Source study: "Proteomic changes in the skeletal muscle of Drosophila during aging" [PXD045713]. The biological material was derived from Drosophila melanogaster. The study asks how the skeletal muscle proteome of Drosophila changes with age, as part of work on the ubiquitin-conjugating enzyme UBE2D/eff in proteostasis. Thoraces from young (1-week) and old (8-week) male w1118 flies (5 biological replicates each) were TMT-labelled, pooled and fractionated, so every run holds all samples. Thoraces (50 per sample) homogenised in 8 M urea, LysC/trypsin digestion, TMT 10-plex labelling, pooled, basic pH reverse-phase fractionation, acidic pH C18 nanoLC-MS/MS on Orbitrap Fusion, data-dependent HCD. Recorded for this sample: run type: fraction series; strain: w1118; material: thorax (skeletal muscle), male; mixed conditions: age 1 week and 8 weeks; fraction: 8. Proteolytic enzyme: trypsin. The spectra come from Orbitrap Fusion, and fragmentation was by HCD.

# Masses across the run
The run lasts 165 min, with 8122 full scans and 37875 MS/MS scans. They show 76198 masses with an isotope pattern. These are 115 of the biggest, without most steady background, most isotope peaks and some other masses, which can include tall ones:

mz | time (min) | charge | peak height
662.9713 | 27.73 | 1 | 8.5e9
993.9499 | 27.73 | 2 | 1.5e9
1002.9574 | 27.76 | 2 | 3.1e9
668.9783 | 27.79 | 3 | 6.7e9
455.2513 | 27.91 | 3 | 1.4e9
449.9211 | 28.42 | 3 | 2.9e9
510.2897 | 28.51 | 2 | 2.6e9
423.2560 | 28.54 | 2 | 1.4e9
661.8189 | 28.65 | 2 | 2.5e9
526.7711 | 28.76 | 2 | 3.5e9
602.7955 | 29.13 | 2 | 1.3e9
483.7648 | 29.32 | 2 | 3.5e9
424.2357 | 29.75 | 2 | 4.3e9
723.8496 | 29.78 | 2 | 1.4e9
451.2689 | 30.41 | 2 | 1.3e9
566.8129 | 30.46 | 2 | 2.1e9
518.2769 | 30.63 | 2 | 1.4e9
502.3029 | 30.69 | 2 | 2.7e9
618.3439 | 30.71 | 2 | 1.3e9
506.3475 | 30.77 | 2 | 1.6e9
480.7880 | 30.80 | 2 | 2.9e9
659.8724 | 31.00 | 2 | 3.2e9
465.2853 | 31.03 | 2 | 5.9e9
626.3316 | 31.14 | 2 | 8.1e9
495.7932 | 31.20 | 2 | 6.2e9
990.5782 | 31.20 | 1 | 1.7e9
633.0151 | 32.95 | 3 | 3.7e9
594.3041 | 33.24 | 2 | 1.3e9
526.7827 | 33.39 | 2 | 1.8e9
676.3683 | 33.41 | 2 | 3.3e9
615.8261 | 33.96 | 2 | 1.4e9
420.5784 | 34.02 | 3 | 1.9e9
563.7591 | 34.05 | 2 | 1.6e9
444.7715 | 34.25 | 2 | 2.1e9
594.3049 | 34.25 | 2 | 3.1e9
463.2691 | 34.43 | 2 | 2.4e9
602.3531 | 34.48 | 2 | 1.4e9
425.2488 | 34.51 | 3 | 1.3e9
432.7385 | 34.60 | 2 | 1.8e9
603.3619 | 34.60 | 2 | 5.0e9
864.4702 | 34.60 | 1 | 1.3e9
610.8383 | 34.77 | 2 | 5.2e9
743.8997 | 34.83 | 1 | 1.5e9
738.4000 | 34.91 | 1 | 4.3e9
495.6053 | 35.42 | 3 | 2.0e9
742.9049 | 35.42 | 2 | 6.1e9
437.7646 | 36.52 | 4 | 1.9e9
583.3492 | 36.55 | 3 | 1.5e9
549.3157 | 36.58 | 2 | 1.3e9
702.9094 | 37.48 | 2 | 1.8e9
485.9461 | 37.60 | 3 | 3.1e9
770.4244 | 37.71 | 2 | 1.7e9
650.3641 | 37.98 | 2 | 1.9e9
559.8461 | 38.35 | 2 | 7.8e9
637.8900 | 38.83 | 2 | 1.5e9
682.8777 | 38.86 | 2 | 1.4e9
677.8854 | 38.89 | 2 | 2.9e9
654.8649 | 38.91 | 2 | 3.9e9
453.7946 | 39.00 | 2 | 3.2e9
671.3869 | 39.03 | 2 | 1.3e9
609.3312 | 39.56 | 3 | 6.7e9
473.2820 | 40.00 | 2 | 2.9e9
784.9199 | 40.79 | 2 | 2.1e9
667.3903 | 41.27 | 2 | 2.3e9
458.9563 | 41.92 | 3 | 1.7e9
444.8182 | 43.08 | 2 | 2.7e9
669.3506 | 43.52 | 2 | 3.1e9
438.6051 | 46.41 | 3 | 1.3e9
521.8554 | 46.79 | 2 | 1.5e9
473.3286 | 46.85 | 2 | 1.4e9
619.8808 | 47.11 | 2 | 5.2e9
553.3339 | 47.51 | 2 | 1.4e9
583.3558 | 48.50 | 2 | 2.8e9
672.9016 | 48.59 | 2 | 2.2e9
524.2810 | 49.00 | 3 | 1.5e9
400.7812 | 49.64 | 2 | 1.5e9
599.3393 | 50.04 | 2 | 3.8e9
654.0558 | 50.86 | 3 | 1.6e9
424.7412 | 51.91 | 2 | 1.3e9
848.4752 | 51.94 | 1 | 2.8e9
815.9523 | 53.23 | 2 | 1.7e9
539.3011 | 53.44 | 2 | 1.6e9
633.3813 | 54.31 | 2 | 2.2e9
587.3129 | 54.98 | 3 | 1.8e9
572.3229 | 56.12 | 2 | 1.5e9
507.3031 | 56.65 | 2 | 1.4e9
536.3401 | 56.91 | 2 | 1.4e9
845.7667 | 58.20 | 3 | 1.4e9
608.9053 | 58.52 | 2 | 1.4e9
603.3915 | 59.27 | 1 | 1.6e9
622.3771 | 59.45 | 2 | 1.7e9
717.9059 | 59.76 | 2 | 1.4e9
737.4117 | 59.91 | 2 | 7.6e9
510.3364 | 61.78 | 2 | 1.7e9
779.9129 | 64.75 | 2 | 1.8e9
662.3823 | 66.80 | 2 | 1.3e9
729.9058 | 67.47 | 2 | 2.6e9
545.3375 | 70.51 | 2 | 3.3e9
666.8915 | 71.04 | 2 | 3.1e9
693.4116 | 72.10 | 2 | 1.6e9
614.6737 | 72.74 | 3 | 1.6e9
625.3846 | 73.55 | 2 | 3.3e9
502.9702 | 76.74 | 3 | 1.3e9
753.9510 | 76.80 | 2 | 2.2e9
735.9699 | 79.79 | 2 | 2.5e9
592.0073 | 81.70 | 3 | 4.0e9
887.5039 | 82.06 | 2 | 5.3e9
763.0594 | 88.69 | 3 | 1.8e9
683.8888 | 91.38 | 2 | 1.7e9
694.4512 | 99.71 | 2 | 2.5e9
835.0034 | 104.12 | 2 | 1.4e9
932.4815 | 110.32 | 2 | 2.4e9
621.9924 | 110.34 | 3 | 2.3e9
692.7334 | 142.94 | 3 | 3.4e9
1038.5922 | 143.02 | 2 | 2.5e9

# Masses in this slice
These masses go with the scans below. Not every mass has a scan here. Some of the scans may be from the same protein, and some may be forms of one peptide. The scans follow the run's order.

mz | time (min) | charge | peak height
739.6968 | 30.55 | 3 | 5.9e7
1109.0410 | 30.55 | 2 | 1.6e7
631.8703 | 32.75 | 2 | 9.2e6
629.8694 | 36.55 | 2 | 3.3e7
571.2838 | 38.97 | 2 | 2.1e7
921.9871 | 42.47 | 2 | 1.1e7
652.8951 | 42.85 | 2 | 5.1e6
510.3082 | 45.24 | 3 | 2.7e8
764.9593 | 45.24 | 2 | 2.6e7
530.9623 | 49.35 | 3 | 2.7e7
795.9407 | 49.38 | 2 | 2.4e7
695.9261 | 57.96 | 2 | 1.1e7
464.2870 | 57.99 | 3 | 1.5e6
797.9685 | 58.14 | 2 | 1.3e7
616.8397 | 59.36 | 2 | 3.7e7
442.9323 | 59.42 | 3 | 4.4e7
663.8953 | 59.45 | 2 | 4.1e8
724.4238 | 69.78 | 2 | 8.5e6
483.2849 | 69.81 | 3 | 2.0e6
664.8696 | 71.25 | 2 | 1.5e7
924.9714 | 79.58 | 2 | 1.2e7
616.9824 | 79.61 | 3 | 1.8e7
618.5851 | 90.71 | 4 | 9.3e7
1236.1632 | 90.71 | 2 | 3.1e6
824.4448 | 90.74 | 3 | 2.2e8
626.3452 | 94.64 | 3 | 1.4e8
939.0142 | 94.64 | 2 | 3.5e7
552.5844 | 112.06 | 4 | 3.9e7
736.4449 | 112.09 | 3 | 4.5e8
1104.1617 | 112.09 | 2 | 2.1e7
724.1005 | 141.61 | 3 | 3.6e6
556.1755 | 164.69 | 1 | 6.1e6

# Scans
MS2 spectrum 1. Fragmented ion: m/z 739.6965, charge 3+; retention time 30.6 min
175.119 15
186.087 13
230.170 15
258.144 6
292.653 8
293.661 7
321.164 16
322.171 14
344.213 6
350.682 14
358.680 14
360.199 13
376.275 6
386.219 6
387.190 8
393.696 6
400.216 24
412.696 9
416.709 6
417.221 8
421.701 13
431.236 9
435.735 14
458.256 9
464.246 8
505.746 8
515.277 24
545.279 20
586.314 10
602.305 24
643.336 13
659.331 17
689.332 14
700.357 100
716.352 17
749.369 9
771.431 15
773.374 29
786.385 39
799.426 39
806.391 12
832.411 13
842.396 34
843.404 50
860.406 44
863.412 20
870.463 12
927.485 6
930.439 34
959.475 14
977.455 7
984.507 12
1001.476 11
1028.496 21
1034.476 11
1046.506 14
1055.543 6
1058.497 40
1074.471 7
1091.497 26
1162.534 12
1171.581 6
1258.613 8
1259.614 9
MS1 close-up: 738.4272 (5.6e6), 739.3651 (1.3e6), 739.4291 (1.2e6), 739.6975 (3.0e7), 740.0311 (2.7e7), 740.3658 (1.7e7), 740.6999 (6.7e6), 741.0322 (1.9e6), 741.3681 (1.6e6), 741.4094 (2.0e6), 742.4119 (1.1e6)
Sequences that fit: {"[TMT6plex]-NGGGAGGVAGGAAGGNGGGFNAGGAR": "near certain, 99%"}
Protein: Bancal protein (HnRNP-K, Q7KHL0)
Ions assigned: y1 175.119; y4 360.199; y5 431.236; y6 545.279; y8 749.369; y9 806.391; y10 863.412; y11 977.455; y12 1034.476; y13 1091.497; y14 1162.534; b1 344.213; b3 458.256; b4 515.277; b5 586.314; b6 643.336; b7 700.357; b8 799.426; b9 870.463; b10 927.485; b11 984.507; b12 1055.543; y13-NH3 1074.471; a8 771.431; NA internal 186.087; tag ion 230.170

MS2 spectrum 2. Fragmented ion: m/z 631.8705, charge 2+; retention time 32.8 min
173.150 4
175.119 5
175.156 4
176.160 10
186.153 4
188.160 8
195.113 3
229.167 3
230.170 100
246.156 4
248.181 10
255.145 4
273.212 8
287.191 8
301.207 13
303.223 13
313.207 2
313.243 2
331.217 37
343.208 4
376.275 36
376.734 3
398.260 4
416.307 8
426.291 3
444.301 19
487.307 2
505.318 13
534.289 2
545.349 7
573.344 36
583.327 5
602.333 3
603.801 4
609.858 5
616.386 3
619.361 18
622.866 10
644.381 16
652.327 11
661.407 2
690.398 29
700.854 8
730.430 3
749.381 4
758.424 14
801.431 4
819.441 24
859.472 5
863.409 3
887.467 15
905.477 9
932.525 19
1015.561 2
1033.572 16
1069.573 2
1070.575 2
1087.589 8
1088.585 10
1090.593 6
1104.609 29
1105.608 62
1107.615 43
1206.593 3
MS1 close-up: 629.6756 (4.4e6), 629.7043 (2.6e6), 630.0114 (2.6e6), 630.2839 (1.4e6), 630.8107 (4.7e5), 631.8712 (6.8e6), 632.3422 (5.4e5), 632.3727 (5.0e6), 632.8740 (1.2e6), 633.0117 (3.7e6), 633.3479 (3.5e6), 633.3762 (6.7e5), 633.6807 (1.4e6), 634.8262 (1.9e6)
Sequences that fit: {"[TMT6plex]-TIEANEK[TMT6plex]": "near certain, 99%"}
Protein: Pescadillo homolog (CG4364, Q9VL96)
Ions assigned: y1 376.275; y2 505.318; y3 619.361; y4 690.398; y5 819.441; y6 932.525; b1 331.217; b2 444.301; b3 573.344; b4 644.381; b5 758.424; b6 887.467; y2-H2O 487.307; y3-NH3 602.333; y5-H2O 801.431; b2-H2O 426.291; a1 303.223; a2 416.307; a3 545.349; a4 616.386; a5 730.430; a6 859.472; precursor-H2O++ 622.866; tag ion 230.170

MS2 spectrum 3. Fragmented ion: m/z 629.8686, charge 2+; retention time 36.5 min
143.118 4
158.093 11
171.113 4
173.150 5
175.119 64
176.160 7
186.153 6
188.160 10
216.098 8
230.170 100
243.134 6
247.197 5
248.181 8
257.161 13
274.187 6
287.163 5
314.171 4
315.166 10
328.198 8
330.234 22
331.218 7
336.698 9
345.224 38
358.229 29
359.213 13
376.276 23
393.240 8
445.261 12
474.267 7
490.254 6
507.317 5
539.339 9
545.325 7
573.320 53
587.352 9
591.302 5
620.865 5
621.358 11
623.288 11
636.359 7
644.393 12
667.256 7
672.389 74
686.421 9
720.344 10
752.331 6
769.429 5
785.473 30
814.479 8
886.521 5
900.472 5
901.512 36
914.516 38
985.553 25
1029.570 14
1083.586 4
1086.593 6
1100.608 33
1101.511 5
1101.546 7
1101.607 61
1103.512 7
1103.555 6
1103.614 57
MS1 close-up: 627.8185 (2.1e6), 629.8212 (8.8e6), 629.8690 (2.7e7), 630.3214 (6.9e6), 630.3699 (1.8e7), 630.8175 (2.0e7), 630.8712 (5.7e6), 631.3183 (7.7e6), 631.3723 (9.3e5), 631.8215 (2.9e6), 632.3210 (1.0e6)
Sequences that fit: {"[TMT6plex]-QSQVIEAVR": "near certain, 99%"}
Protein: Bancal protein (HnRNP-K, Q7KHL0)
Ions assigned: y1 175.119; y2 274.187; y3 345.224; y4 474.267; y5 587.352; y6 686.421; y7 814.479; y8 901.512; b1 358.229; b2 445.261; b3 573.320; b4 672.389; b5 785.473; b6 914.516; b7 985.553; y1-NH3 158.093; y2-NH3 257.161; y3-NH3 328.198; a1 330.234; a3 545.325; a4 644.393; a6 886.521; precursor-H2O++ 620.865; precursor-NH3++ 621.358; AV-CO internal 143.118; AV internal 171.113; SQ internal 216.098; IE internal 243.134; IEA internal 314.171; SQV internal 315.166; tag ion 230.170

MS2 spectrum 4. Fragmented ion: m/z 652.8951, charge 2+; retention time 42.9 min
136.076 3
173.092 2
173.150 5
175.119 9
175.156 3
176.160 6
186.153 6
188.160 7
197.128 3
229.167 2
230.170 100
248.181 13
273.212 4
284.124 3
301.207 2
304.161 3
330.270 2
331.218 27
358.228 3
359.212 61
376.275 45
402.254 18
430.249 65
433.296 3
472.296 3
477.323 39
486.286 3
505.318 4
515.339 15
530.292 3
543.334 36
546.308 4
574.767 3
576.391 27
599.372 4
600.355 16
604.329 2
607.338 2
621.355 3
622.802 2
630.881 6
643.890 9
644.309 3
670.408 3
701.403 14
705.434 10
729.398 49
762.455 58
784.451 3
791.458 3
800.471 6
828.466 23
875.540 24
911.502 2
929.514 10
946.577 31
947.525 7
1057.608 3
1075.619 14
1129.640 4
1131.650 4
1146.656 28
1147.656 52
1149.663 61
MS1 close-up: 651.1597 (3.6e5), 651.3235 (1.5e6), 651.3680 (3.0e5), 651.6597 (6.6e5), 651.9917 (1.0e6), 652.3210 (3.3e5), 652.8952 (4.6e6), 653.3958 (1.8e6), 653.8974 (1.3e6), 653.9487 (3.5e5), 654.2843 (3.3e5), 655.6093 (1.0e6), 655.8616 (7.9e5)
Sequences that fit: {"[TMT6plex]-EAIGEVTK[TMT6plex]": "near certain, 99%"}
Protein: RING-type E3 ubiquitin transferase (Dmel\CG2681, Q9W4W4)
Ions assigned: y1 376.275; y2 477.323; y3 576.391; y4 705.434; y5 762.455; y6 875.540; y7 946.577; b1 359.212; b2 430.249; b3 543.334; b4 600.355; b5 729.398; b6 828.466; b7 929.514; b7-H2O 911.502; a1 331.218; a2 402.254; a3 515.339; a5 701.403; a6 800.471; precursor-H2O++ 643.890; tag ion 230.170

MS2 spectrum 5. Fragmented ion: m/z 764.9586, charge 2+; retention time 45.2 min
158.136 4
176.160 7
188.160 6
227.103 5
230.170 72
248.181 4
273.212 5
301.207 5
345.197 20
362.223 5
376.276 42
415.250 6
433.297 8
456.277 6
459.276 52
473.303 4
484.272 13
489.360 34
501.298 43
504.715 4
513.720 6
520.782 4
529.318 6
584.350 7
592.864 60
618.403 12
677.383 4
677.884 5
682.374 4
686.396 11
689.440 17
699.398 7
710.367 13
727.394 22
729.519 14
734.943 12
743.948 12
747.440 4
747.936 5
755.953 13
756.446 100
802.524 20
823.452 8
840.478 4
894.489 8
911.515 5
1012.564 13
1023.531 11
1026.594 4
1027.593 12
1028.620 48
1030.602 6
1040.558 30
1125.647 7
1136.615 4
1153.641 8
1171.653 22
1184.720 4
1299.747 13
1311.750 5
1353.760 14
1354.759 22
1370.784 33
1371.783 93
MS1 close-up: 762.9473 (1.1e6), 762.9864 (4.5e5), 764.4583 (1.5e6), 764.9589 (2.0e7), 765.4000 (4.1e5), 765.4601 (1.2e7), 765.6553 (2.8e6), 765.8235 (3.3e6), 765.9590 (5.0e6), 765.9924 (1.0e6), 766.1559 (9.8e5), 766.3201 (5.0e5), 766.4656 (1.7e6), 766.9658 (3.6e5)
Sequences that fit: {"[TMT6plex]-DRPEIAELK[TMT6plex]": "near certain, 99%"}
Protein: Enoyl-[acyl-carrier-protein] reductase, mitochondrial (Mecr, Q9V6U9)
Ions assigned: y1 376.276; y2 489.360; y3 618.403; y4 689.440; y5 802.524; y7 1028.620; y8 1184.720; y8++ 592.864; b1 345.197; b2 501.298; b4 727.394; b5 840.478; b6 911.515; b7 1040.558; b7++ 520.782; b8 1153.641; y8-NH3++ 584.350; b2-NH3 484.272; b4-NH3 710.367; b5-NH3 823.452; b6-NH3 894.489; b7-NH3 1023.531; b8-NH3 1136.615; a2 473.303; a4 699.398; a7 1012.564; a8 1125.647; precursor-H2O++ 755.953; precursor-NH3++ 756.446; PE internal 227.103; tag ion 230.170

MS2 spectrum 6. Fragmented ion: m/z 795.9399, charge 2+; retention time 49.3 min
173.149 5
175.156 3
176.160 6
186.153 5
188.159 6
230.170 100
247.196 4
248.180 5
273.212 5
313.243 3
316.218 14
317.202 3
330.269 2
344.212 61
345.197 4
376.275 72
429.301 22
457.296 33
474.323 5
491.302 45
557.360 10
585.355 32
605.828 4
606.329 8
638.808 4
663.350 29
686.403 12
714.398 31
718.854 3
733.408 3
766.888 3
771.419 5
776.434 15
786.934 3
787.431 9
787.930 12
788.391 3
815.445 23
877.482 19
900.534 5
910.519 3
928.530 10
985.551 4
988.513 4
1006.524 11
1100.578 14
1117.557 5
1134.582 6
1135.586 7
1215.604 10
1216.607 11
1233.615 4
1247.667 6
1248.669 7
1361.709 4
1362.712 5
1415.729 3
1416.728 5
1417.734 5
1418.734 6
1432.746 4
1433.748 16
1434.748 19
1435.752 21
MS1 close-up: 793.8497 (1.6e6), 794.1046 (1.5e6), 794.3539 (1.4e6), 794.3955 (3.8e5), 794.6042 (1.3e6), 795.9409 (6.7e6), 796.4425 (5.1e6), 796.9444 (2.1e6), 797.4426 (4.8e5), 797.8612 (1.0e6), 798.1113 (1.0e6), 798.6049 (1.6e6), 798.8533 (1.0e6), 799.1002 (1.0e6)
Sequences that fit: {"[TMT6plex]-NLQETLGDDK[TMT6plex]": "near certain, 99%"}
Protein: Tyrosine--tRNA ligase (TyrRS, Q9VV60)
Ions assigned: y1 376.275; y2 491.302; y3 606.329; y4 663.350; y5 776.434; y6 877.482; y7 1006.524; y8 1134.582; y9 1247.667; b1 344.212; b2 457.296; b3 585.355; b4 714.398; b5 815.445; b6 928.530; b7 985.551; b8 1100.578; b9 1215.604; y7-H2O 988.513; y8-NH3 1117.557; b6-H2O 910.519; a1 316.218; a2 429.301; a3 557.360; a4 686.403; a6 900.534; precursor-H2O++ 786.934; precursor-NH3++ 787.431; tag ion 230.170; precursor-NH3++ isotope 787.930; y8 isotope 1135.586; b9 isotope 1216.607; y9 isotope 1248.669

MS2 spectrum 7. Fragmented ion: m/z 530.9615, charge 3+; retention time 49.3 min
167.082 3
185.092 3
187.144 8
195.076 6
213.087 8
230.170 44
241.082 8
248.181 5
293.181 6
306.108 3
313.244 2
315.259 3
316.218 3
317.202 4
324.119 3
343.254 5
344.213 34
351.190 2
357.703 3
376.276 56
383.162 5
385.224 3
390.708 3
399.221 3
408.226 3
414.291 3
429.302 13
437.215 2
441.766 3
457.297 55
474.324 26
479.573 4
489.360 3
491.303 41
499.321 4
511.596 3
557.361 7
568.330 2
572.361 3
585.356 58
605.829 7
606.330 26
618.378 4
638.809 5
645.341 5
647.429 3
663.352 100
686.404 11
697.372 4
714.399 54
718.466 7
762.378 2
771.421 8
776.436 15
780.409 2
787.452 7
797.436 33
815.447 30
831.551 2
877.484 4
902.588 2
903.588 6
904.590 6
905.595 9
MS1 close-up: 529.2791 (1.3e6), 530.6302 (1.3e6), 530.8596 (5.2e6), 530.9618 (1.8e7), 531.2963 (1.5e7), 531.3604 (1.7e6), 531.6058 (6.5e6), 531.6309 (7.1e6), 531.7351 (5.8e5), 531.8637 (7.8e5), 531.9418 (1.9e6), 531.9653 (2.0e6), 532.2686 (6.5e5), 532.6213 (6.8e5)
Same neutral mass as scan 6, at another charge and at about the same time. Recurring here: scan 6's b4, b5, y1, y2, y3, y4, y5 and y6.
Sequences that fit: {"[TMT6plex]-NLQETLGDDK[TMT6plex]": "near certain, 99%"}
Protein: Tyrosine--tRNA ligase (TyrRS, Q9VV60)
Ions assigned: y1 376.276; y2 491.303; y3 606.330; y4 663.352; y5 776.436; y6 877.484; b1 344.213; b2 457.297; b3 585.356; b4 714.399; b5 815.447; y4-H2O 645.341; b3-NH3 568.330; b4-NH3 697.372; b5-H2O 797.436; a1 316.218; a2 429.302; a3 557.361; a4 686.404; a5 787.452; tag ion 230.170

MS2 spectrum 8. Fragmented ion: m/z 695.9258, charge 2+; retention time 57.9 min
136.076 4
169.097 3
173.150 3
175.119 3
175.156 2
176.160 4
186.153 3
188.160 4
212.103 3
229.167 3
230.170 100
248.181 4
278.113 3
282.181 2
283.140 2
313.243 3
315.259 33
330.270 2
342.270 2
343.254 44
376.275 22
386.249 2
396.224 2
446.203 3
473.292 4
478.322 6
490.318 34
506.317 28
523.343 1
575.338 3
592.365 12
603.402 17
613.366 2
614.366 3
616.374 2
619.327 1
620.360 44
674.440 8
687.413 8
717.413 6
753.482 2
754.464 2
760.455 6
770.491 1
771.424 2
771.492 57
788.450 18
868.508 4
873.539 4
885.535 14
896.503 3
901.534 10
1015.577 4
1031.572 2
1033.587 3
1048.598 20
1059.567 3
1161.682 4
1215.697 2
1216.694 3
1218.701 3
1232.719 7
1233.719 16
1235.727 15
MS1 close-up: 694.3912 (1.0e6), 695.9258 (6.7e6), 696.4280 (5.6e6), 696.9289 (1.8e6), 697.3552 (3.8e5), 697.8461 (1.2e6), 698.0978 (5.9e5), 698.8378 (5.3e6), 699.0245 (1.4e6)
Sequences that fit: {"[TMT6plex]-IYNPAINK[TMT6plex]": "near certain, 99%"}
Protein: MIP05841p (Tdc2, A1Z6N4)
Ions assigned: y1 376.275; y2 490.318; y3 603.402; y4 674.440; y5 771.492; y5++ 386.249; y6 885.535; y7 1048.598; b1 343.254; b2 506.317; b3 620.360; b4 717.413; b5 788.450; b6 901.534; b7 1015.577; y2-NH3 473.292; y5-NH3 754.464; y6-NH3 868.508; y7-NH3 1031.572; b5-NH3 771.424; a1 315.259; a2 478.322; a3 592.365; a5 760.455; a6 873.539; precursor-NH3++ 687.413; PA internal 169.097; NP internal 212.103; YN internal 278.113; PAI internal 282.181; NPA internal 283.140; NPAI internal 396.224; YNPA internal 446.203; imm(Y) 136.076; tag ion 230.170

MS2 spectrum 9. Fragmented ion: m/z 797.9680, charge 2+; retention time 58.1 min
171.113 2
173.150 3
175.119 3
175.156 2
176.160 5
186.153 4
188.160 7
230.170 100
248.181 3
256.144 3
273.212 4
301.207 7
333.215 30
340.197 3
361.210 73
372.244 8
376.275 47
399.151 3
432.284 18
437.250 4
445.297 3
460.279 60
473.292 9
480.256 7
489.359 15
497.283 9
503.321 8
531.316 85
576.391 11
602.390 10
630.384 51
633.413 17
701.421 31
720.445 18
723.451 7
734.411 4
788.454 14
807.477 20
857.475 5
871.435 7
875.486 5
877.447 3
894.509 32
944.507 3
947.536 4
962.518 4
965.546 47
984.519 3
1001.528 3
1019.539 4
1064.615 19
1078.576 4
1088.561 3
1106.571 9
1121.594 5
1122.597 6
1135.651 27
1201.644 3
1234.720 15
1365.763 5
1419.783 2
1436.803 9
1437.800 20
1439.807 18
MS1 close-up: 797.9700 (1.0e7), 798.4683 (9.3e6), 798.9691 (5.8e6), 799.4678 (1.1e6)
Sequences that fit: {"[TMT6plex]-MVAVASSSGSLK[TMT6plex]": "near certain, 99%"}
Protein: Very long-chain-fatty-acid--CoA ligase bubblegum (bgm, Q9V3S9)
Ions assigned: y1 376.275; y2 489.359; y3 576.391; y4 633.413; y5 720.445; y6 807.477; y7 894.509; y8 965.546; y9 1064.615; y10 1135.651; y11 1234.720; b1 361.210; b2 460.279; b3 531.316; b4 630.384; b5 701.421; b6 788.454; b7 875.486; b8 962.518; b9 1019.539; b10 1106.571; y8-H2O 947.536; b7-H2O 857.475; b8-H2O 944.507; b9-H2O 1001.528; b10-H2O 1088.561; b11-H2O 1201.644; a1 333.215; a2 432.284; a3 503.321; a4 602.390; a10 1078.576; VA internal 171.113; tag ion 230.170

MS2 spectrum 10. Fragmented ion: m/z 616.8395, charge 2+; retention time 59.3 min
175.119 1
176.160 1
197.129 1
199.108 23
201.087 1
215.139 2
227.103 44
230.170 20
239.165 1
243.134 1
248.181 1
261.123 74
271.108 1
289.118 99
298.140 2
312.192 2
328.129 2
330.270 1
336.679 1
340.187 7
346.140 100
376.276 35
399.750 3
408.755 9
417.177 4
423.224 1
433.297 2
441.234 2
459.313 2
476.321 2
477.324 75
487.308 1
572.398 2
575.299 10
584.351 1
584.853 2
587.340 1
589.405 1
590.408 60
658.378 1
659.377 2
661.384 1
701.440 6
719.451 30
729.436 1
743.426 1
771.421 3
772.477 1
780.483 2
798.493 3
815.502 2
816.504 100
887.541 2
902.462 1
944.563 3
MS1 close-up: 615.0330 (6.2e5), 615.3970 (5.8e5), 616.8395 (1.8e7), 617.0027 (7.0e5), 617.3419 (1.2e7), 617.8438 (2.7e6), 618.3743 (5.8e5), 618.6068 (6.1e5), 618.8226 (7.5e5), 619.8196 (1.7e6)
Sequences that fit: not identified

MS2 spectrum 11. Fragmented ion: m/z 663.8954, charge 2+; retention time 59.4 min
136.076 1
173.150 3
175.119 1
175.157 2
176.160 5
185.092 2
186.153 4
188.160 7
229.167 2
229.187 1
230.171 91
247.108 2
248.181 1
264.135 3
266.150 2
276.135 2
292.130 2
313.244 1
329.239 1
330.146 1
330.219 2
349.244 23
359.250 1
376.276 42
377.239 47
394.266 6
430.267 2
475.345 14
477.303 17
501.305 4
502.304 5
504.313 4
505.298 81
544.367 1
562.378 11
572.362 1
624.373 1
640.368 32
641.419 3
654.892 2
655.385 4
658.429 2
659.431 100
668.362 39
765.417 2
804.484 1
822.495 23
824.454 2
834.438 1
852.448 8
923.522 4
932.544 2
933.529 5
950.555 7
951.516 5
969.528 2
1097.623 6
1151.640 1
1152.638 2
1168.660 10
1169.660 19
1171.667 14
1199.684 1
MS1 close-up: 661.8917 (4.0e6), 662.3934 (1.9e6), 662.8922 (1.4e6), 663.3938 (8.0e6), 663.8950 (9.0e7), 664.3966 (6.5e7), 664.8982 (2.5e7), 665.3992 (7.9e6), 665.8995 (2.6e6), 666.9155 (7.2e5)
Sequences that fit: {"[TMT6plex]-FQYPSVK[TMT6plex]": "near certain, 99%"}
Protein: CG8768 protein (CG8768, E1UIK7)
Ions assigned: y1 376.276; y2 475.345; y3 562.378; y4 659.431; y4++ 330.219; y5 822.495; y6 950.555; b1 377.239; b2 505.298; b3 668.362; b4 765.417; b5 852.448; b6 951.516; y1-NH3 359.250; y3-H2O 544.367; y4-H2O 641.419; y5-H2O 804.484; y6-H2O 932.544; y6-NH3 933.529; b5-H2O 834.438; a1 349.244; a2 477.303; a3 640.368; a5 824.454; a6 923.522; precursor-H2O++ 654.892; precursor-NH3++ 655.385; PS internal 185.092; QY-CO internal 264.135; QY internal 292.130; imm(Y) 136.076; tag ion 230.171

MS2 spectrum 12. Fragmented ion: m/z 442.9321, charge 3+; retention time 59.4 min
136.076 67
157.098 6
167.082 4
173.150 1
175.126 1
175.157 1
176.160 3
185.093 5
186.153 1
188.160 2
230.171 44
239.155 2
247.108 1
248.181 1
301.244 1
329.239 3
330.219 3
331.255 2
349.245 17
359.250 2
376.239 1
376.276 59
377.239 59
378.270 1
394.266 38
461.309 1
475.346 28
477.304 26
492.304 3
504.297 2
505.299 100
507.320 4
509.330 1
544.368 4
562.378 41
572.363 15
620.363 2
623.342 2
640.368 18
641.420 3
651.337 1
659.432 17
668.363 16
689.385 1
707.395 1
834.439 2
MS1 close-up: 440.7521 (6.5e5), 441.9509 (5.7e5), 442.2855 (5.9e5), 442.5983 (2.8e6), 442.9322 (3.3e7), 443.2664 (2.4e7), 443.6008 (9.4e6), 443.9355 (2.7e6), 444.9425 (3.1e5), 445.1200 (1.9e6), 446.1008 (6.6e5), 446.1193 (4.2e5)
The same neutral mass as scan 11, in a different charge state and at about the same time. The peaks in common include that scan's b1, b2, b3, y1, y2, y3, y4 and y4++.
Sequences that fit: {"[TMT6plex]-FQYPSVK[TMT6plex]": "near certain, 99%"}
Protein: CG8768 protein (CG8768, E1UIK7)
Ions assigned: y1 376.276; y2 475.346; y3 562.378; y4 659.432; y4++ 330.219; b1 377.239; b2 505.299; b3 668.363; y1-NH3 359.250; y3-H2O 544.368; y4-H2O 641.420; b3-NH3 651.337; b5-H2O 834.439; a1 349.245; a2 477.304; a3 640.368; PS-CO internal 157.098; PS-H2O internal 167.082; PS internal 185.093; imm(Y) 136.076; tag ion 230.171

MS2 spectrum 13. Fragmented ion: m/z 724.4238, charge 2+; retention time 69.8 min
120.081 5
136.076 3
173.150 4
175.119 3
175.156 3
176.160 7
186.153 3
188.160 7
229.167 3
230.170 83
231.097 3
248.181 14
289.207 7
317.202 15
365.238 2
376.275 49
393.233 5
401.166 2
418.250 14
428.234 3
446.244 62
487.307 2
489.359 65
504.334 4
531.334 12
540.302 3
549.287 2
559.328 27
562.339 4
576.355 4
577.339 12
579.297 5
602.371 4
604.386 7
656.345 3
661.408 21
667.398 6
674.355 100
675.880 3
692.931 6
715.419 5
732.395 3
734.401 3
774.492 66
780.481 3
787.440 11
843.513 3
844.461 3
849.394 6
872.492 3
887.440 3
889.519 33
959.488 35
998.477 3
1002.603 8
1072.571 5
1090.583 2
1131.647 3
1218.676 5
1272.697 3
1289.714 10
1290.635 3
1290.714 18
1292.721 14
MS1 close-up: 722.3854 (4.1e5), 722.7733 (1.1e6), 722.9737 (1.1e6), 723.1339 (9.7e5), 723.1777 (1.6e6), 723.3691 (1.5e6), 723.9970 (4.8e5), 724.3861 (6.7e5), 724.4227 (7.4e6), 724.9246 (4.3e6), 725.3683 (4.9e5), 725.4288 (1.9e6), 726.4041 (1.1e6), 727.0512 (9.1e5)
Sequences that fit: {"[TMT6plex]-SEIDLGDIK[TMT6plex]": "near certain, 99%"}
Protein: Annexin B9 (AnxB9, P22464)
Ions assigned: y1 376.275; y2 489.359; y3 604.386; y4 661.408; y5 774.492; y6 889.519; y7 1002.603; y8 1131.647; b1 317.202; b2 446.244; b3 559.328; b4 674.355; b5 787.440; b6 844.461; b7 959.488; b8 1072.571; y6-NH3 872.492; b2-H2O 428.234; b4-H2O 656.345; a1 289.207; a2 418.250; a3 531.334; precursor-H2O++ 715.419; DLGD internal 401.166; tag ion 230.170

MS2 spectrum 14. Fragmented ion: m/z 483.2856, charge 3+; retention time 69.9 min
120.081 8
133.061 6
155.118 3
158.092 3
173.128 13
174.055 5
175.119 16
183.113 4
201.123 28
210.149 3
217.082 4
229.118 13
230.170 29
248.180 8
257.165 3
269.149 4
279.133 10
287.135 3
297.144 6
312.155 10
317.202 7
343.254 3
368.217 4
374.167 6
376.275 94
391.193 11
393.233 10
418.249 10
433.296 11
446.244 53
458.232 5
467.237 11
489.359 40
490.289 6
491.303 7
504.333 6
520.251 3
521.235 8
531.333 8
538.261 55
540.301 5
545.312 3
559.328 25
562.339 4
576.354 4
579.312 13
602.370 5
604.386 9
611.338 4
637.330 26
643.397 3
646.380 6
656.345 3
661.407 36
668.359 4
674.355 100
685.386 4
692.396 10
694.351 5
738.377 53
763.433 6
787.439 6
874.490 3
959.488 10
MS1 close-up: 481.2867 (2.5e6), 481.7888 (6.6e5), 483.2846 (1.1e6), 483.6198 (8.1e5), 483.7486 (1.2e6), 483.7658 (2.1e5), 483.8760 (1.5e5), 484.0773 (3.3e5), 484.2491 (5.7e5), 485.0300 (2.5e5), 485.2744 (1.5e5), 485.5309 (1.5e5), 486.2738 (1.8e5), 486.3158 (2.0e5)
Same neutral mass as scan 13, in a different charge state and at about the same time. Recurring here: scan 13's b3, b4, b5, b7, y1, y2, y3 and y4.
Sequences that fit: {"[TMT6plex]-SEIDLGDIK[TMT6plex]": "near certain, 99%"}
Protein: Annexin B9 (AnxB9, P22464)
Ions assigned: y1 376.275; y2 489.359; y3 604.386; y4 661.407; b1 317.202; b2 446.244; b3 559.328; b4 674.355; b5 787.439; b7 959.488; y4-H2O 643.397; b4-H2O 656.345; a2 418.249; a3 531.333; ID-CO internal 201.123; ID internal 229.118; tag ion 230.170

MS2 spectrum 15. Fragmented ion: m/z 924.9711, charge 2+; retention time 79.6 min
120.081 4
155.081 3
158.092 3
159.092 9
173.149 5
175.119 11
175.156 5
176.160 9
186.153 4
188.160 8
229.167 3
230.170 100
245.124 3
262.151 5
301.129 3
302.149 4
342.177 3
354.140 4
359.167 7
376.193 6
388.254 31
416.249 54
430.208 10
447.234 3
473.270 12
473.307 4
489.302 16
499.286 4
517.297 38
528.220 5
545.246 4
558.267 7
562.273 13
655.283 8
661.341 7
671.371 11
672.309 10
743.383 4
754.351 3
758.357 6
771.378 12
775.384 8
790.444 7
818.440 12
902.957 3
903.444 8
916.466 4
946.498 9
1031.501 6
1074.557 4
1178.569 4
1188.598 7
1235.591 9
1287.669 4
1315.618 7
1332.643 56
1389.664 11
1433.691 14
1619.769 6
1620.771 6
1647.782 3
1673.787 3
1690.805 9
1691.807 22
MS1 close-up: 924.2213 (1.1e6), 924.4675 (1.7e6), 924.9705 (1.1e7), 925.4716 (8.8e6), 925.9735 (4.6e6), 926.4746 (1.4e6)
Sequences that fit: {"[TMT6plex]-WTPGFQQNVWNSR": "near certain, 99%"}
Protein: CG8768 protein (CG8768, E1UIK7)
Ions assigned: y1 175.119; y2 262.151; y3 376.193; y4 562.273; y5 661.341; y6 775.384; y7 903.444; y8 1031.501; y9 1178.569; y10 1235.591; y11 1332.643; y12 1433.691; b1 416.249; b2 517.297; b4 671.371; b5 818.440; b6 946.498; b7 1074.557; b8 1188.598; b9 1287.669; y1-NH3 158.092; y2-NH3 245.124; y3-NH3 359.167; y4-NH3 545.246; y6-NH3 758.357; y11-NH3 1315.618; b2-H2O 499.286; a1 388.254; a2 489.302; a5 790.444; PG internal 155.081; WN internal 301.129; PGF internal 302.149; QNV internal 342.177; PGFQ internal 430.208; PGFQQ internal 558.267; PGFQQN internal 672.309; imm(F) 120.081; imm(W) 159.092; tag ion 230.170

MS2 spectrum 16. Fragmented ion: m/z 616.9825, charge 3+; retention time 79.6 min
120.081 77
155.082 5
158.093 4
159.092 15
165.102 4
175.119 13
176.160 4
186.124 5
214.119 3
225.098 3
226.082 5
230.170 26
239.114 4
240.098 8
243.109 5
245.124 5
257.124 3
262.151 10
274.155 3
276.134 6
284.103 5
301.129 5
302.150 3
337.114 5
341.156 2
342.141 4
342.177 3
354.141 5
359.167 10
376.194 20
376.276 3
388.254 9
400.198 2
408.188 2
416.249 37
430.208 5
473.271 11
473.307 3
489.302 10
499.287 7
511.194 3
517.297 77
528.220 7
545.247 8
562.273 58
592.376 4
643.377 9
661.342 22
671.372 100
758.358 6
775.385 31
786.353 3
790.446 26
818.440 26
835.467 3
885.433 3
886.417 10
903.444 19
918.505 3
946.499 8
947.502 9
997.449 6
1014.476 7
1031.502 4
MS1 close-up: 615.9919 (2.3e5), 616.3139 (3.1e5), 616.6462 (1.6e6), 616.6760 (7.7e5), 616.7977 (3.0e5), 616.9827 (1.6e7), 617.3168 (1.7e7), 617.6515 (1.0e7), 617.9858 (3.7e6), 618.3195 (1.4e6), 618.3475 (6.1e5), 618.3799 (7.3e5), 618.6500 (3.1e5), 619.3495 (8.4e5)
The same neutral mass as scan 15, in a different charge state and at about the same time. Shared peaks include scan 15's y1, y2, y3, y4, y5, y6, y7 and y8.
Sequences that fit: {"[TMT6plex]-WTPGFQQNVWNSR": "near certain, 99%"}
Protein: CG8768 protein (CG8768, E1UIK7)
Ions assigned: y1 175.119; y2 262.151; y3 376.194; y4 562.273; y5 661.342; y6 775.385; y7 903.444; y8 1031.502; b1 416.249; b2 517.297; b4 671.372; b5 818.440; b6 946.499; y1-NH3 158.093; y2-NH3 245.124; y3-NH3 359.167; y4-NH3 545.247; y6-NH3 758.358; y7-H2O 885.433; y7-NH3 886.417; y8-NH3 1014.476; b2-H2O 499.287; a1 388.254; a2 489.302; a4 643.377; a5 790.446; a6 918.505; PG internal 155.082; NV-CO internal 186.124; NV internal 214.119; QN internal 243.109; QQ internal 257.124; FQ internal 276.134; WN internal 301.129; PGF internal 302.150; QNV internal 342.177; NVW internal 400.198; PGFQ internal 430.208; imm(F) 120.081; imm(W) 159.092; tag ion 230.170; b6 isotope 947.502

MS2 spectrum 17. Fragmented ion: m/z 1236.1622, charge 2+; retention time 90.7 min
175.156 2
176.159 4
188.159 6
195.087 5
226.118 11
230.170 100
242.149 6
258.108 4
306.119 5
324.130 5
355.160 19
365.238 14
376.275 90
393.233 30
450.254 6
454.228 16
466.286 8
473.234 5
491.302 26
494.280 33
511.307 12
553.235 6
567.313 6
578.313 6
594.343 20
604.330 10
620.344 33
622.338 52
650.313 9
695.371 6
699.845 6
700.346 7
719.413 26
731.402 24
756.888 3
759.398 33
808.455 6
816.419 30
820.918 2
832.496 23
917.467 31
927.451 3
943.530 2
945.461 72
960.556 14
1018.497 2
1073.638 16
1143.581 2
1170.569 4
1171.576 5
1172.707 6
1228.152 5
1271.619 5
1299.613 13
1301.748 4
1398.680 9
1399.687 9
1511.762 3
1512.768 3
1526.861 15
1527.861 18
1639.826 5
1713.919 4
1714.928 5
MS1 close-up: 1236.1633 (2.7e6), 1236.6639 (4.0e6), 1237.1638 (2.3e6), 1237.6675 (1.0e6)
Sequences that fit: {"[TMT6plex]-YTQHGEPQEVLQLVEDK[TMT6plex]": "near certain, 99%"}
Protein: Enoyl-[acyl-carrier-protein] reductase, mitochondrial (Mecr, Q9V6U9)
Ions assigned: y1 376.275; y2 491.302; y3 620.344; y4 719.413; y5 832.496; y6 960.556; y7 1073.638; y8 1172.707; y9 1301.748; y11 1526.861; b1 393.233; b2 494.280; b3 622.338; b4 759.398; b5 816.419; b6 945.461; b8 1170.569; b9 1299.613; b9++ 650.313; b10 1398.680; b10++ 699.845; b11 1511.762; b12 1639.826; y6-NH3 943.530; b3-H2O 604.330; b6-H2O 927.451; a1 365.238; a2 466.286; a3 594.343; a4 731.402; a6 917.467; a9 1271.619; HG internal 195.087; PQ internal 226.118; LQ internal 242.149; QE internal 258.108; HGE-H2O internal 306.119; HGE internal 324.130; EPQ internal 355.160; PQEV internal 454.228; PQEVL internal 567.313; PQEVLQ internal 695.371; tag ion 230.170; b10++ isotope 700.346; b8 isotope 1171.576; b10 isotope 1399.687; b11 isotope 1512.768; y11 isotope 1527.861

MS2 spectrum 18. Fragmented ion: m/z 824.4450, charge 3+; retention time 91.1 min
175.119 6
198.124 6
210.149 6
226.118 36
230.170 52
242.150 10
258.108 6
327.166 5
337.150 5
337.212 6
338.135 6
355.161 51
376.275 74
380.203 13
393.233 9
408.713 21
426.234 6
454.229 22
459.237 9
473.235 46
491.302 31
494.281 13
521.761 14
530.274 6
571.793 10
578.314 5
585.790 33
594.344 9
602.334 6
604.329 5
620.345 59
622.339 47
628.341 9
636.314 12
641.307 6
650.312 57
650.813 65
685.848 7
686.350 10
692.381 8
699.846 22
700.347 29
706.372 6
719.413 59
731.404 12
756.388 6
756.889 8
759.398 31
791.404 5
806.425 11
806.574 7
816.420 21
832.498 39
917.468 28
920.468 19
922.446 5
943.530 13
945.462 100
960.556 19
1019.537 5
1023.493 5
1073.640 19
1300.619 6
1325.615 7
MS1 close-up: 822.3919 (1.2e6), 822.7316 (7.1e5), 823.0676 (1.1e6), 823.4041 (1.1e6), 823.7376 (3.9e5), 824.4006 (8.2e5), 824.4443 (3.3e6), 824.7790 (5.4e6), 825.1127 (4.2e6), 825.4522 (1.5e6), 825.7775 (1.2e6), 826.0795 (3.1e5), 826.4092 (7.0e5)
Same neutral mass as scan 17, at another charge and at about the same time. Shared peaks include that scan's b10++, y1, y2, y3, y4, y5, y6 and y7.
Sequences that fit: {"[TMT6plex]-YTQHGEPQEVLQLVEDK[TMT6plex]": "near certain, 99%"}
Protein: Enoyl-[acyl-carrier-protein] reductase, mitochondrial (Mecr, Q9V6U9)
Ions assigned: y1 376.275; y2 491.302; y3 620.345; y4 719.413; y5 832.498; y6 960.556; y7 1073.640; b1 393.233; b2 494.281; b3 622.339; b4 759.398; b4++ 380.203; b5 816.420; b5++ 408.713; b6 945.462; b6++ 473.235; b7++ 521.761; b8++ 585.790; b9++ 650.312; b10++ 699.846; b11++ 756.388; y3-H2O 602.334; y6-NH3 943.530; b3-H2O 604.329; b9-H2O++ 641.307; a3 594.344; a4 731.404; a6 917.468; PQ-CO internal 198.124; PQ internal 226.118; LQ internal 242.150; QE internal 258.108; EPQ-H2O internal 337.150; EPQ internal 355.161; PQEV internal 454.229; tag ion 230.170; b9++ isotope 650.813; b10++ isotope 700.347; b11++ isotope 756.889

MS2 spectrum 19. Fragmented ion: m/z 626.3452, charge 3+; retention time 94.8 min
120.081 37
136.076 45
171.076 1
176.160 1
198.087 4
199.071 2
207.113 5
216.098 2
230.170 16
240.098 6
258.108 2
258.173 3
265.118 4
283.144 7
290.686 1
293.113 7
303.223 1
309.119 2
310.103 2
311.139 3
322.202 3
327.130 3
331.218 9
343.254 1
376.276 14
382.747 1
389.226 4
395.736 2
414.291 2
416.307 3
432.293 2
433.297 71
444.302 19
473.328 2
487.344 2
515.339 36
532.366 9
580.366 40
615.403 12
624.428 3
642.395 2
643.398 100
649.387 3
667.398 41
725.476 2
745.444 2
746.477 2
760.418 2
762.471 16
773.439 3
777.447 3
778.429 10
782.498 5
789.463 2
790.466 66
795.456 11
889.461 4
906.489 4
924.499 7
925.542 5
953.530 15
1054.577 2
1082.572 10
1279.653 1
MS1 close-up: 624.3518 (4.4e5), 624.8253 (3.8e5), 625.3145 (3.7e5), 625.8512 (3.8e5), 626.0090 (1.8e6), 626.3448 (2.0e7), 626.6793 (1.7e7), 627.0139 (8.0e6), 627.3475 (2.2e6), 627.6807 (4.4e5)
Sequences that fit: {"[TMT6plex]-TIAQFYEQSFGK[TMT6plex]": "near certain, 99%"}
Protein: Annexin B9 (AnxB9, P22464)
Ions assigned: y1 376.276; y2 433.297; y3 580.366; y3++ 290.686; y4 667.398; y5 795.456; y6 924.499; b1 331.218; b2 444.302; b3 515.339; b4 643.398; b5 790.466; b6 953.530; b7 1082.572; y4-H2O 649.387; y5-H2O 777.447; y5-NH3 778.429; y5-H2O++ 389.226; y6-H2O 906.489; b5-NH3 773.439; b9-H2O 1279.653; a1 303.223; a2 416.307; a3 487.344; a4 615.403; a5 762.471; a7 1054.577; QS-H2O internal 198.087; QS internal 216.098; EQ-H2O internal 240.098; EQ internal 258.108; YE-CO internal 265.118; FY-CO internal 283.144; YE internal 293.113; FY internal 311.139; imm(F) 120.081; imm(Y) 136.076; tag ion 230.170

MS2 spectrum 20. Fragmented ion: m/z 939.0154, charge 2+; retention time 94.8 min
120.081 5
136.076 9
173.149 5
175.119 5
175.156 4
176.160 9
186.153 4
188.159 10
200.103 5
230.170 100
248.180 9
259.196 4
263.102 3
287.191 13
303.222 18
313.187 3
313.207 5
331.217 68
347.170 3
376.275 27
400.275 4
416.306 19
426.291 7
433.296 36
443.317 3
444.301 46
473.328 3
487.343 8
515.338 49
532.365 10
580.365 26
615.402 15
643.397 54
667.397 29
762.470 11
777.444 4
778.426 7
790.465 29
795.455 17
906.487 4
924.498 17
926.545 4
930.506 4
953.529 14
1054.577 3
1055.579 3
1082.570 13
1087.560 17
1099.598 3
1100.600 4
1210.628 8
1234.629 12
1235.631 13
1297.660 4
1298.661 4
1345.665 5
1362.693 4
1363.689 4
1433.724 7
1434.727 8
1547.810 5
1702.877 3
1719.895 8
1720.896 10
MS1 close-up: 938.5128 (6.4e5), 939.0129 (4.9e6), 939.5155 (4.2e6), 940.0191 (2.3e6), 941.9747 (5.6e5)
The same neutral mass as scan 19, at another charge and at about the same time. Shared peaks include that scan's b6, b7, y1, y2, y3, y4, y5 and y6.
Sequences that fit: {"[TMT6plex]-TIAQFYEQSFGK[TMT6plex]": "near certain, 99%"}
Protein: Annexin B9 (AnxB9, P22464)
Ions assigned: y1 376.275; y2 433.296; y3 580.365; y4 667.397; y5 795.455; y6 924.498; y7 1087.560; y8 1234.629; y9 1362.693; y10 1433.724; b1 331.217; b2 444.301; b3 515.338; b4 643.397; b5 790.465; b6 953.529; b7 1082.570; b8 1210.628; b9 1297.660; y5-H2O 777.444; y5-NH3 778.426; y6-H2O 906.487; y9-NH3 1345.665; b2-H2O 426.291; a1 303.222; a2 416.306; a3 487.343; a4 615.402; a5 762.470; a7 1054.577; precursor-NH3++ 930.506; AQ internal 200.103; IAQ internal 313.187; AQF internal 347.170; imm(F) 120.081; imm(Y) 136.076; tag ion 230.170; a7 isotope 1055.579; y8 isotope 1235.631; b9 isotope 1298.661; y9 isotope 1363.689; y10 isotope 1434.727

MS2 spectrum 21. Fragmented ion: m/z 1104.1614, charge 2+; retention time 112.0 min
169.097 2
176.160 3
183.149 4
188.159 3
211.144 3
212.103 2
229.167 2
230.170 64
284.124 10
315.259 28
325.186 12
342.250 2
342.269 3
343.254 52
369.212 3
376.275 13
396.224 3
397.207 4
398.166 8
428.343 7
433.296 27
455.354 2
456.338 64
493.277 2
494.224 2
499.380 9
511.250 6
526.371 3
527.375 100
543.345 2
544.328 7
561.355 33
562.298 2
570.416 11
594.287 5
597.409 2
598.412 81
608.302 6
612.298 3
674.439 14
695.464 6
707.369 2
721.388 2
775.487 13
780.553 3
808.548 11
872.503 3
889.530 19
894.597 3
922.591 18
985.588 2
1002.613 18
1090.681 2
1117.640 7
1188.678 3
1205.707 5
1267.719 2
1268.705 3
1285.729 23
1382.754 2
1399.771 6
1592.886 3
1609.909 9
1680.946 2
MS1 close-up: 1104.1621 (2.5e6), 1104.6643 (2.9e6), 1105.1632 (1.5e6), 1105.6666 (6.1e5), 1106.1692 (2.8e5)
Sequences that fit: {"[TMT6plex]-ILAAPINPADINTIQGK[TMT6plex]": "near certain, 99%"}
Protein: Enoyl-[acyl-carrier-protein] reductase, mitochondrial (Mecr, Q9V6U9)
Ions assigned: y1 376.275; y2 433.296; y3 561.355; y4 674.439; y5 775.487; y6 889.530; y7 1002.613; y8 1117.640; y9 1188.678; y10 1285.729; y11 1399.771; y13 1609.909; y14 1680.946; b1 343.254; b2 456.338; b3 527.375; b4 598.412; b5 695.464; b6 808.548; b7 922.591; b9 1090.681; b10 1205.707; y3-H2O 543.345; y3-NH3 544.328; y6-NH3 872.503; y7-NH3 985.588; y10-H2O 1267.719; y10-NH3 1268.705; y11-NH3 1382.754; y13-NH3 1592.886; a1 315.259; a2 428.343; a3 499.380; a4 570.416; a6 780.553; a7 894.597; AP internal 169.097; PI-CO internal 183.149; PI internal 211.144; NP internal 212.103; PAD internal 284.124; PIN internal 325.186; APIN internal 396.224; PADI internal 397.207; NPAD internal 398.166; PINPA internal 493.277; PADIN internal 511.250; PINPAD internal 608.302; PADINT internal 612.298; tag ion 230.170

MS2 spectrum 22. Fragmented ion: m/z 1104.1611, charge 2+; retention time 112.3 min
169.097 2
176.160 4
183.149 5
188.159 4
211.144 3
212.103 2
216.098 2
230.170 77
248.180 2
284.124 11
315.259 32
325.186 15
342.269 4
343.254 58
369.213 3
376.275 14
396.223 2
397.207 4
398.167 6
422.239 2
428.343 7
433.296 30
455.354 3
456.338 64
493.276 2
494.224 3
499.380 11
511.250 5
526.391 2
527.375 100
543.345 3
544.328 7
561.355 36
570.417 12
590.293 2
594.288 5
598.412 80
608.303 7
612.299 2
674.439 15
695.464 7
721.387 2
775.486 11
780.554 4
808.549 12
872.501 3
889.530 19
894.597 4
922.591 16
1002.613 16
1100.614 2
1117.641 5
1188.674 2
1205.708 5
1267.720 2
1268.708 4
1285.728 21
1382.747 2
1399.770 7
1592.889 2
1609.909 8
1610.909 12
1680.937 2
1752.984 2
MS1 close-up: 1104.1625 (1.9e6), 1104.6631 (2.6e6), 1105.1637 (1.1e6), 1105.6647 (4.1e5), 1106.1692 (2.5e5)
Same precursor as scan 21 and at about the same time. Shared peaks include that scan's y6, y7, y8, y9, y10, y11, y13 and y14.
Sequences that fit: {"[TMT6plex]-ILAAPINPADINTIQGK[TMT6plex]": "near certain, 99%"}
Protein: Enoyl-[acyl-carrier-protein] reductase, mitochondrial (Mecr, Q9V6U9)
Ions assigned: y1 376.275; y2 433.296; y3 561.355; y4 674.439; y5 775.486; y6 889.530; y7 1002.613; y8 1117.641; y9 1188.674; y10 1285.728; y11 1399.770; y13 1609.909; y14 1680.937; b1 343.254; b2 456.338; b3 527.375; b4 598.412; b5 695.464; b6 808.549; b7 922.591; b10 1205.708; y3-H2O 543.345; y3-NH3 544.328; y6-NH3 872.501; y8-NH3 1100.614; y10-H2O 1267.720; y10-NH3 1268.708; y11-NH3 1382.747; y13-NH3 1592.889; a1 315.259; a2 428.343; a3 499.380; a4 570.417; a6 780.554; a7 894.597; AP internal 169.097; PI-CO internal 183.149; PI internal 211.144; NP internal 212.103; NT internal 216.098; PAD internal 284.124; PIN internal 325.186; APIN internal 396.223; PADI internal 397.207; NPAD internal 398.167; PINP internal 422.239; PINPA internal 493.276; PADIN internal 511.250; PINPAD internal 608.303; PADINT internal 612.299; tag ion 230.170; y13 isotope 1610.909

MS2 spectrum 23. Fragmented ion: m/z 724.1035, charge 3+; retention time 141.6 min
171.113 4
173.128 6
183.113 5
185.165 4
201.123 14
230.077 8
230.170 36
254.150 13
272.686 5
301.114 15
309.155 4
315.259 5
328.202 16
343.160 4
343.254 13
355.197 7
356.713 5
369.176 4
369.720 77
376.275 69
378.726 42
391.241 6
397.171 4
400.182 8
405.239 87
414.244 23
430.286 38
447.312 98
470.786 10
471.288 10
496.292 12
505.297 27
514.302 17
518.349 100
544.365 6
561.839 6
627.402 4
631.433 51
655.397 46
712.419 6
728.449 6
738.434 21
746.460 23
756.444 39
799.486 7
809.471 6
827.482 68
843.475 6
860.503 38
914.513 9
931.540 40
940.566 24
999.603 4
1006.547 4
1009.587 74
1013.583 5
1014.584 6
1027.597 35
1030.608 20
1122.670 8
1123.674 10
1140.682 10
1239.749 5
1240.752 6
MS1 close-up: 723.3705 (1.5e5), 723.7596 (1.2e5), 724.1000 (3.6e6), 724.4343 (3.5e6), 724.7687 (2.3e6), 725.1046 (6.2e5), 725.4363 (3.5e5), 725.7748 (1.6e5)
Sequences that fit: {"[TMT6plex]-ISPQTALSIVANDLAAK[TMT6plex]": "very likely, 90%"}
Protein: BRCA2-interacting transcriptional repressor EMSY (EMSY, Q9VQ58)
Ions assigned: y1 376.275; y2 447.312; y3 518.349; y4 631.433; y5 746.460; y6 860.503; y7 931.540; y8 1030.608; y16++ 914.513; b1 343.254; b2 430.286; b4 655.397; b5 756.444; b6 827.482; b7 940.566; b8 1027.597; b9 1140.682; b10 1239.749; y5-H2O 728.449; y6-NH3 843.475; y8-NH3 1013.583; b5-H2O 738.434; b6-H2O 809.471; b8-H2O 1009.587; b9-H2O 1122.670; a1 315.259; a4 627.402; a6 799.486; a8 999.603; VA internal 171.113; LS-CO internal 173.128; LS-H2O internal 183.113; LS internal 201.123; ND internal 230.077; AND internal 301.114; NDL internal 343.160; VAND internal 400.182; tag ion 230.170; y8-NH3 isotope 1014.584; b9-H2O isotope 1123.674; b10 isotope 1240.752

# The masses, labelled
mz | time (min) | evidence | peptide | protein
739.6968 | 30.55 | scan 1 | [TMT6plex]-NGGGAGGVAGGAAGGNGGGFNAGGAR | HnRNP-K
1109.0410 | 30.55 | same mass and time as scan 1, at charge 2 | [TMT6plex]-NGGGAGGVAGGAAGGNGGGFNAGGAR | HnRNP-K
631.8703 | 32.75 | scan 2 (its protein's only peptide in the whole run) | [TMT6plex]-TIEANEK[TMT6plex] | CG4364 (rests on one peptide)
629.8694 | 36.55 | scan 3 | [TMT6plex]-QSQVIEAVR | HnRNP-K
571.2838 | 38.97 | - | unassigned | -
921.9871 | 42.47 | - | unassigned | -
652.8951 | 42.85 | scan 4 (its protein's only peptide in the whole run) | [TMT6plex]-EAIGEVTK[TMT6plex] | RING-type E3 ubiquitin transferase (Q9W4W4) (rests on one peptide)
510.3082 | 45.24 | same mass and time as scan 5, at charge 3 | [TMT6plex]-DRPEIAELK[TMT6plex] | Mecr
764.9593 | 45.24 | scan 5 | [TMT6plex]-DRPEIAELK[TMT6plex] | Mecr
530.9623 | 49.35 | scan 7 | [TMT6plex]-NLQETLGDDK[TMT6plex] | TyrRS
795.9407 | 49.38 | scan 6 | [TMT6plex]-NLQETLGDDK[TMT6plex] | TyrRS
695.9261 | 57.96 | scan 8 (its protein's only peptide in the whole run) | [TMT6plex]-IYNPAINK[TMT6plex] | Tdc2 (rests on one peptide)
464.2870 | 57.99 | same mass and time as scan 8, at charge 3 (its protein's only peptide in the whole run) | [TMT6plex]-IYNPAINK[TMT6plex] | Tdc2 (rests on one peptide)
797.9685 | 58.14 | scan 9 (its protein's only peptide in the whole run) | [TMT6plex]-MVAVASSSGSLK[TMT6plex] | bgm (rests on one peptide)
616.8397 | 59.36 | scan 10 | unassigned | -
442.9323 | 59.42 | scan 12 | [TMT6plex]-FQYPSVK[TMT6plex] | CG8768 protein (E1UIK7)
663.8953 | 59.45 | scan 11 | [TMT6plex]-FQYPSVK[TMT6plex] | CG8768 protein (E1UIK7)
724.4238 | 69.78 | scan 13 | [TMT6plex]-SEIDLGDIK[TMT6plex] | AnxB9
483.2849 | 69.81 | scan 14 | [TMT6plex]-SEIDLGDIK[TMT6plex] | AnxB9
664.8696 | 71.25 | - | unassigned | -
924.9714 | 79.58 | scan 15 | [TMT6plex]-WTPGFQQNVWNSR | CG8768 protein (E1UIK7)
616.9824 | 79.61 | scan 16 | [TMT6plex]-WTPGFQQNVWNSR | CG8768 protein (E1UIK7)
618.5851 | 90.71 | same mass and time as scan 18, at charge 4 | [TMT6plex]-YTQHGEPQEVLQLVEDK[TMT6plex] | Mecr
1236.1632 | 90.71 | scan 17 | [TMT6plex]-YTQHGEPQEVLQLVEDK[TMT6plex] | Mecr
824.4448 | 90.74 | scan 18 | [TMT6plex]-YTQHGEPQEVLQLVEDK[TMT6plex] | Mecr
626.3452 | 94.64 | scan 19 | [TMT6plex]-TIAQFYEQSFGK[TMT6plex] | AnxB9
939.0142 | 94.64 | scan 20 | [TMT6plex]-TIAQFYEQSFGK[TMT6plex] | AnxB9
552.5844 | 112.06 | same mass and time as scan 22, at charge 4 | [TMT6plex]-ILAAPINPADINTIQGK[TMT6plex] | Mecr
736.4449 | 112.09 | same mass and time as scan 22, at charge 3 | [TMT6plex]-ILAAPINPADINTIQGK[TMT6plex] | Mecr
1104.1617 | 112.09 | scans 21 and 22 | [TMT6plex]-ILAAPINPADINTIQGK[TMT6plex] | Mecr
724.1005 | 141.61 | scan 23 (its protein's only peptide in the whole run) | [TMT6plex]-ISPQTALSIVANDLAAK[TMT6plex] | EMSY (rests on one peptide)
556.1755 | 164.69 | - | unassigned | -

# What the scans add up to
- Scans 1 and 3: 2 peptides of Bancal protein (HnRNP-K, Q7KHL0). These scans cover residues 150-158 and 209-234 of its 508 residues.
- Scans 5, 17, 18, 21 and 22: 3 peptides of Enoyl-[acyl-carrier-protein] reductase, mitochondrial (Mecr, Q9V6U9). These scans cover residues 28-44, 57-73 and 197-205 of its 357 residues.
- Scans 11, 12, 15 and 16: 2 peptides of CG8768 protein (CG8768, E1UIK7). These scans cover residues 78-90 and 286-292 of its 302 residues.
- Scans 13, 14, 19 and 20: 2 peptides of Annexin B9 (AnxB9, P22464). These scans cover residues 130-141 and 283-291 of its 324 residues.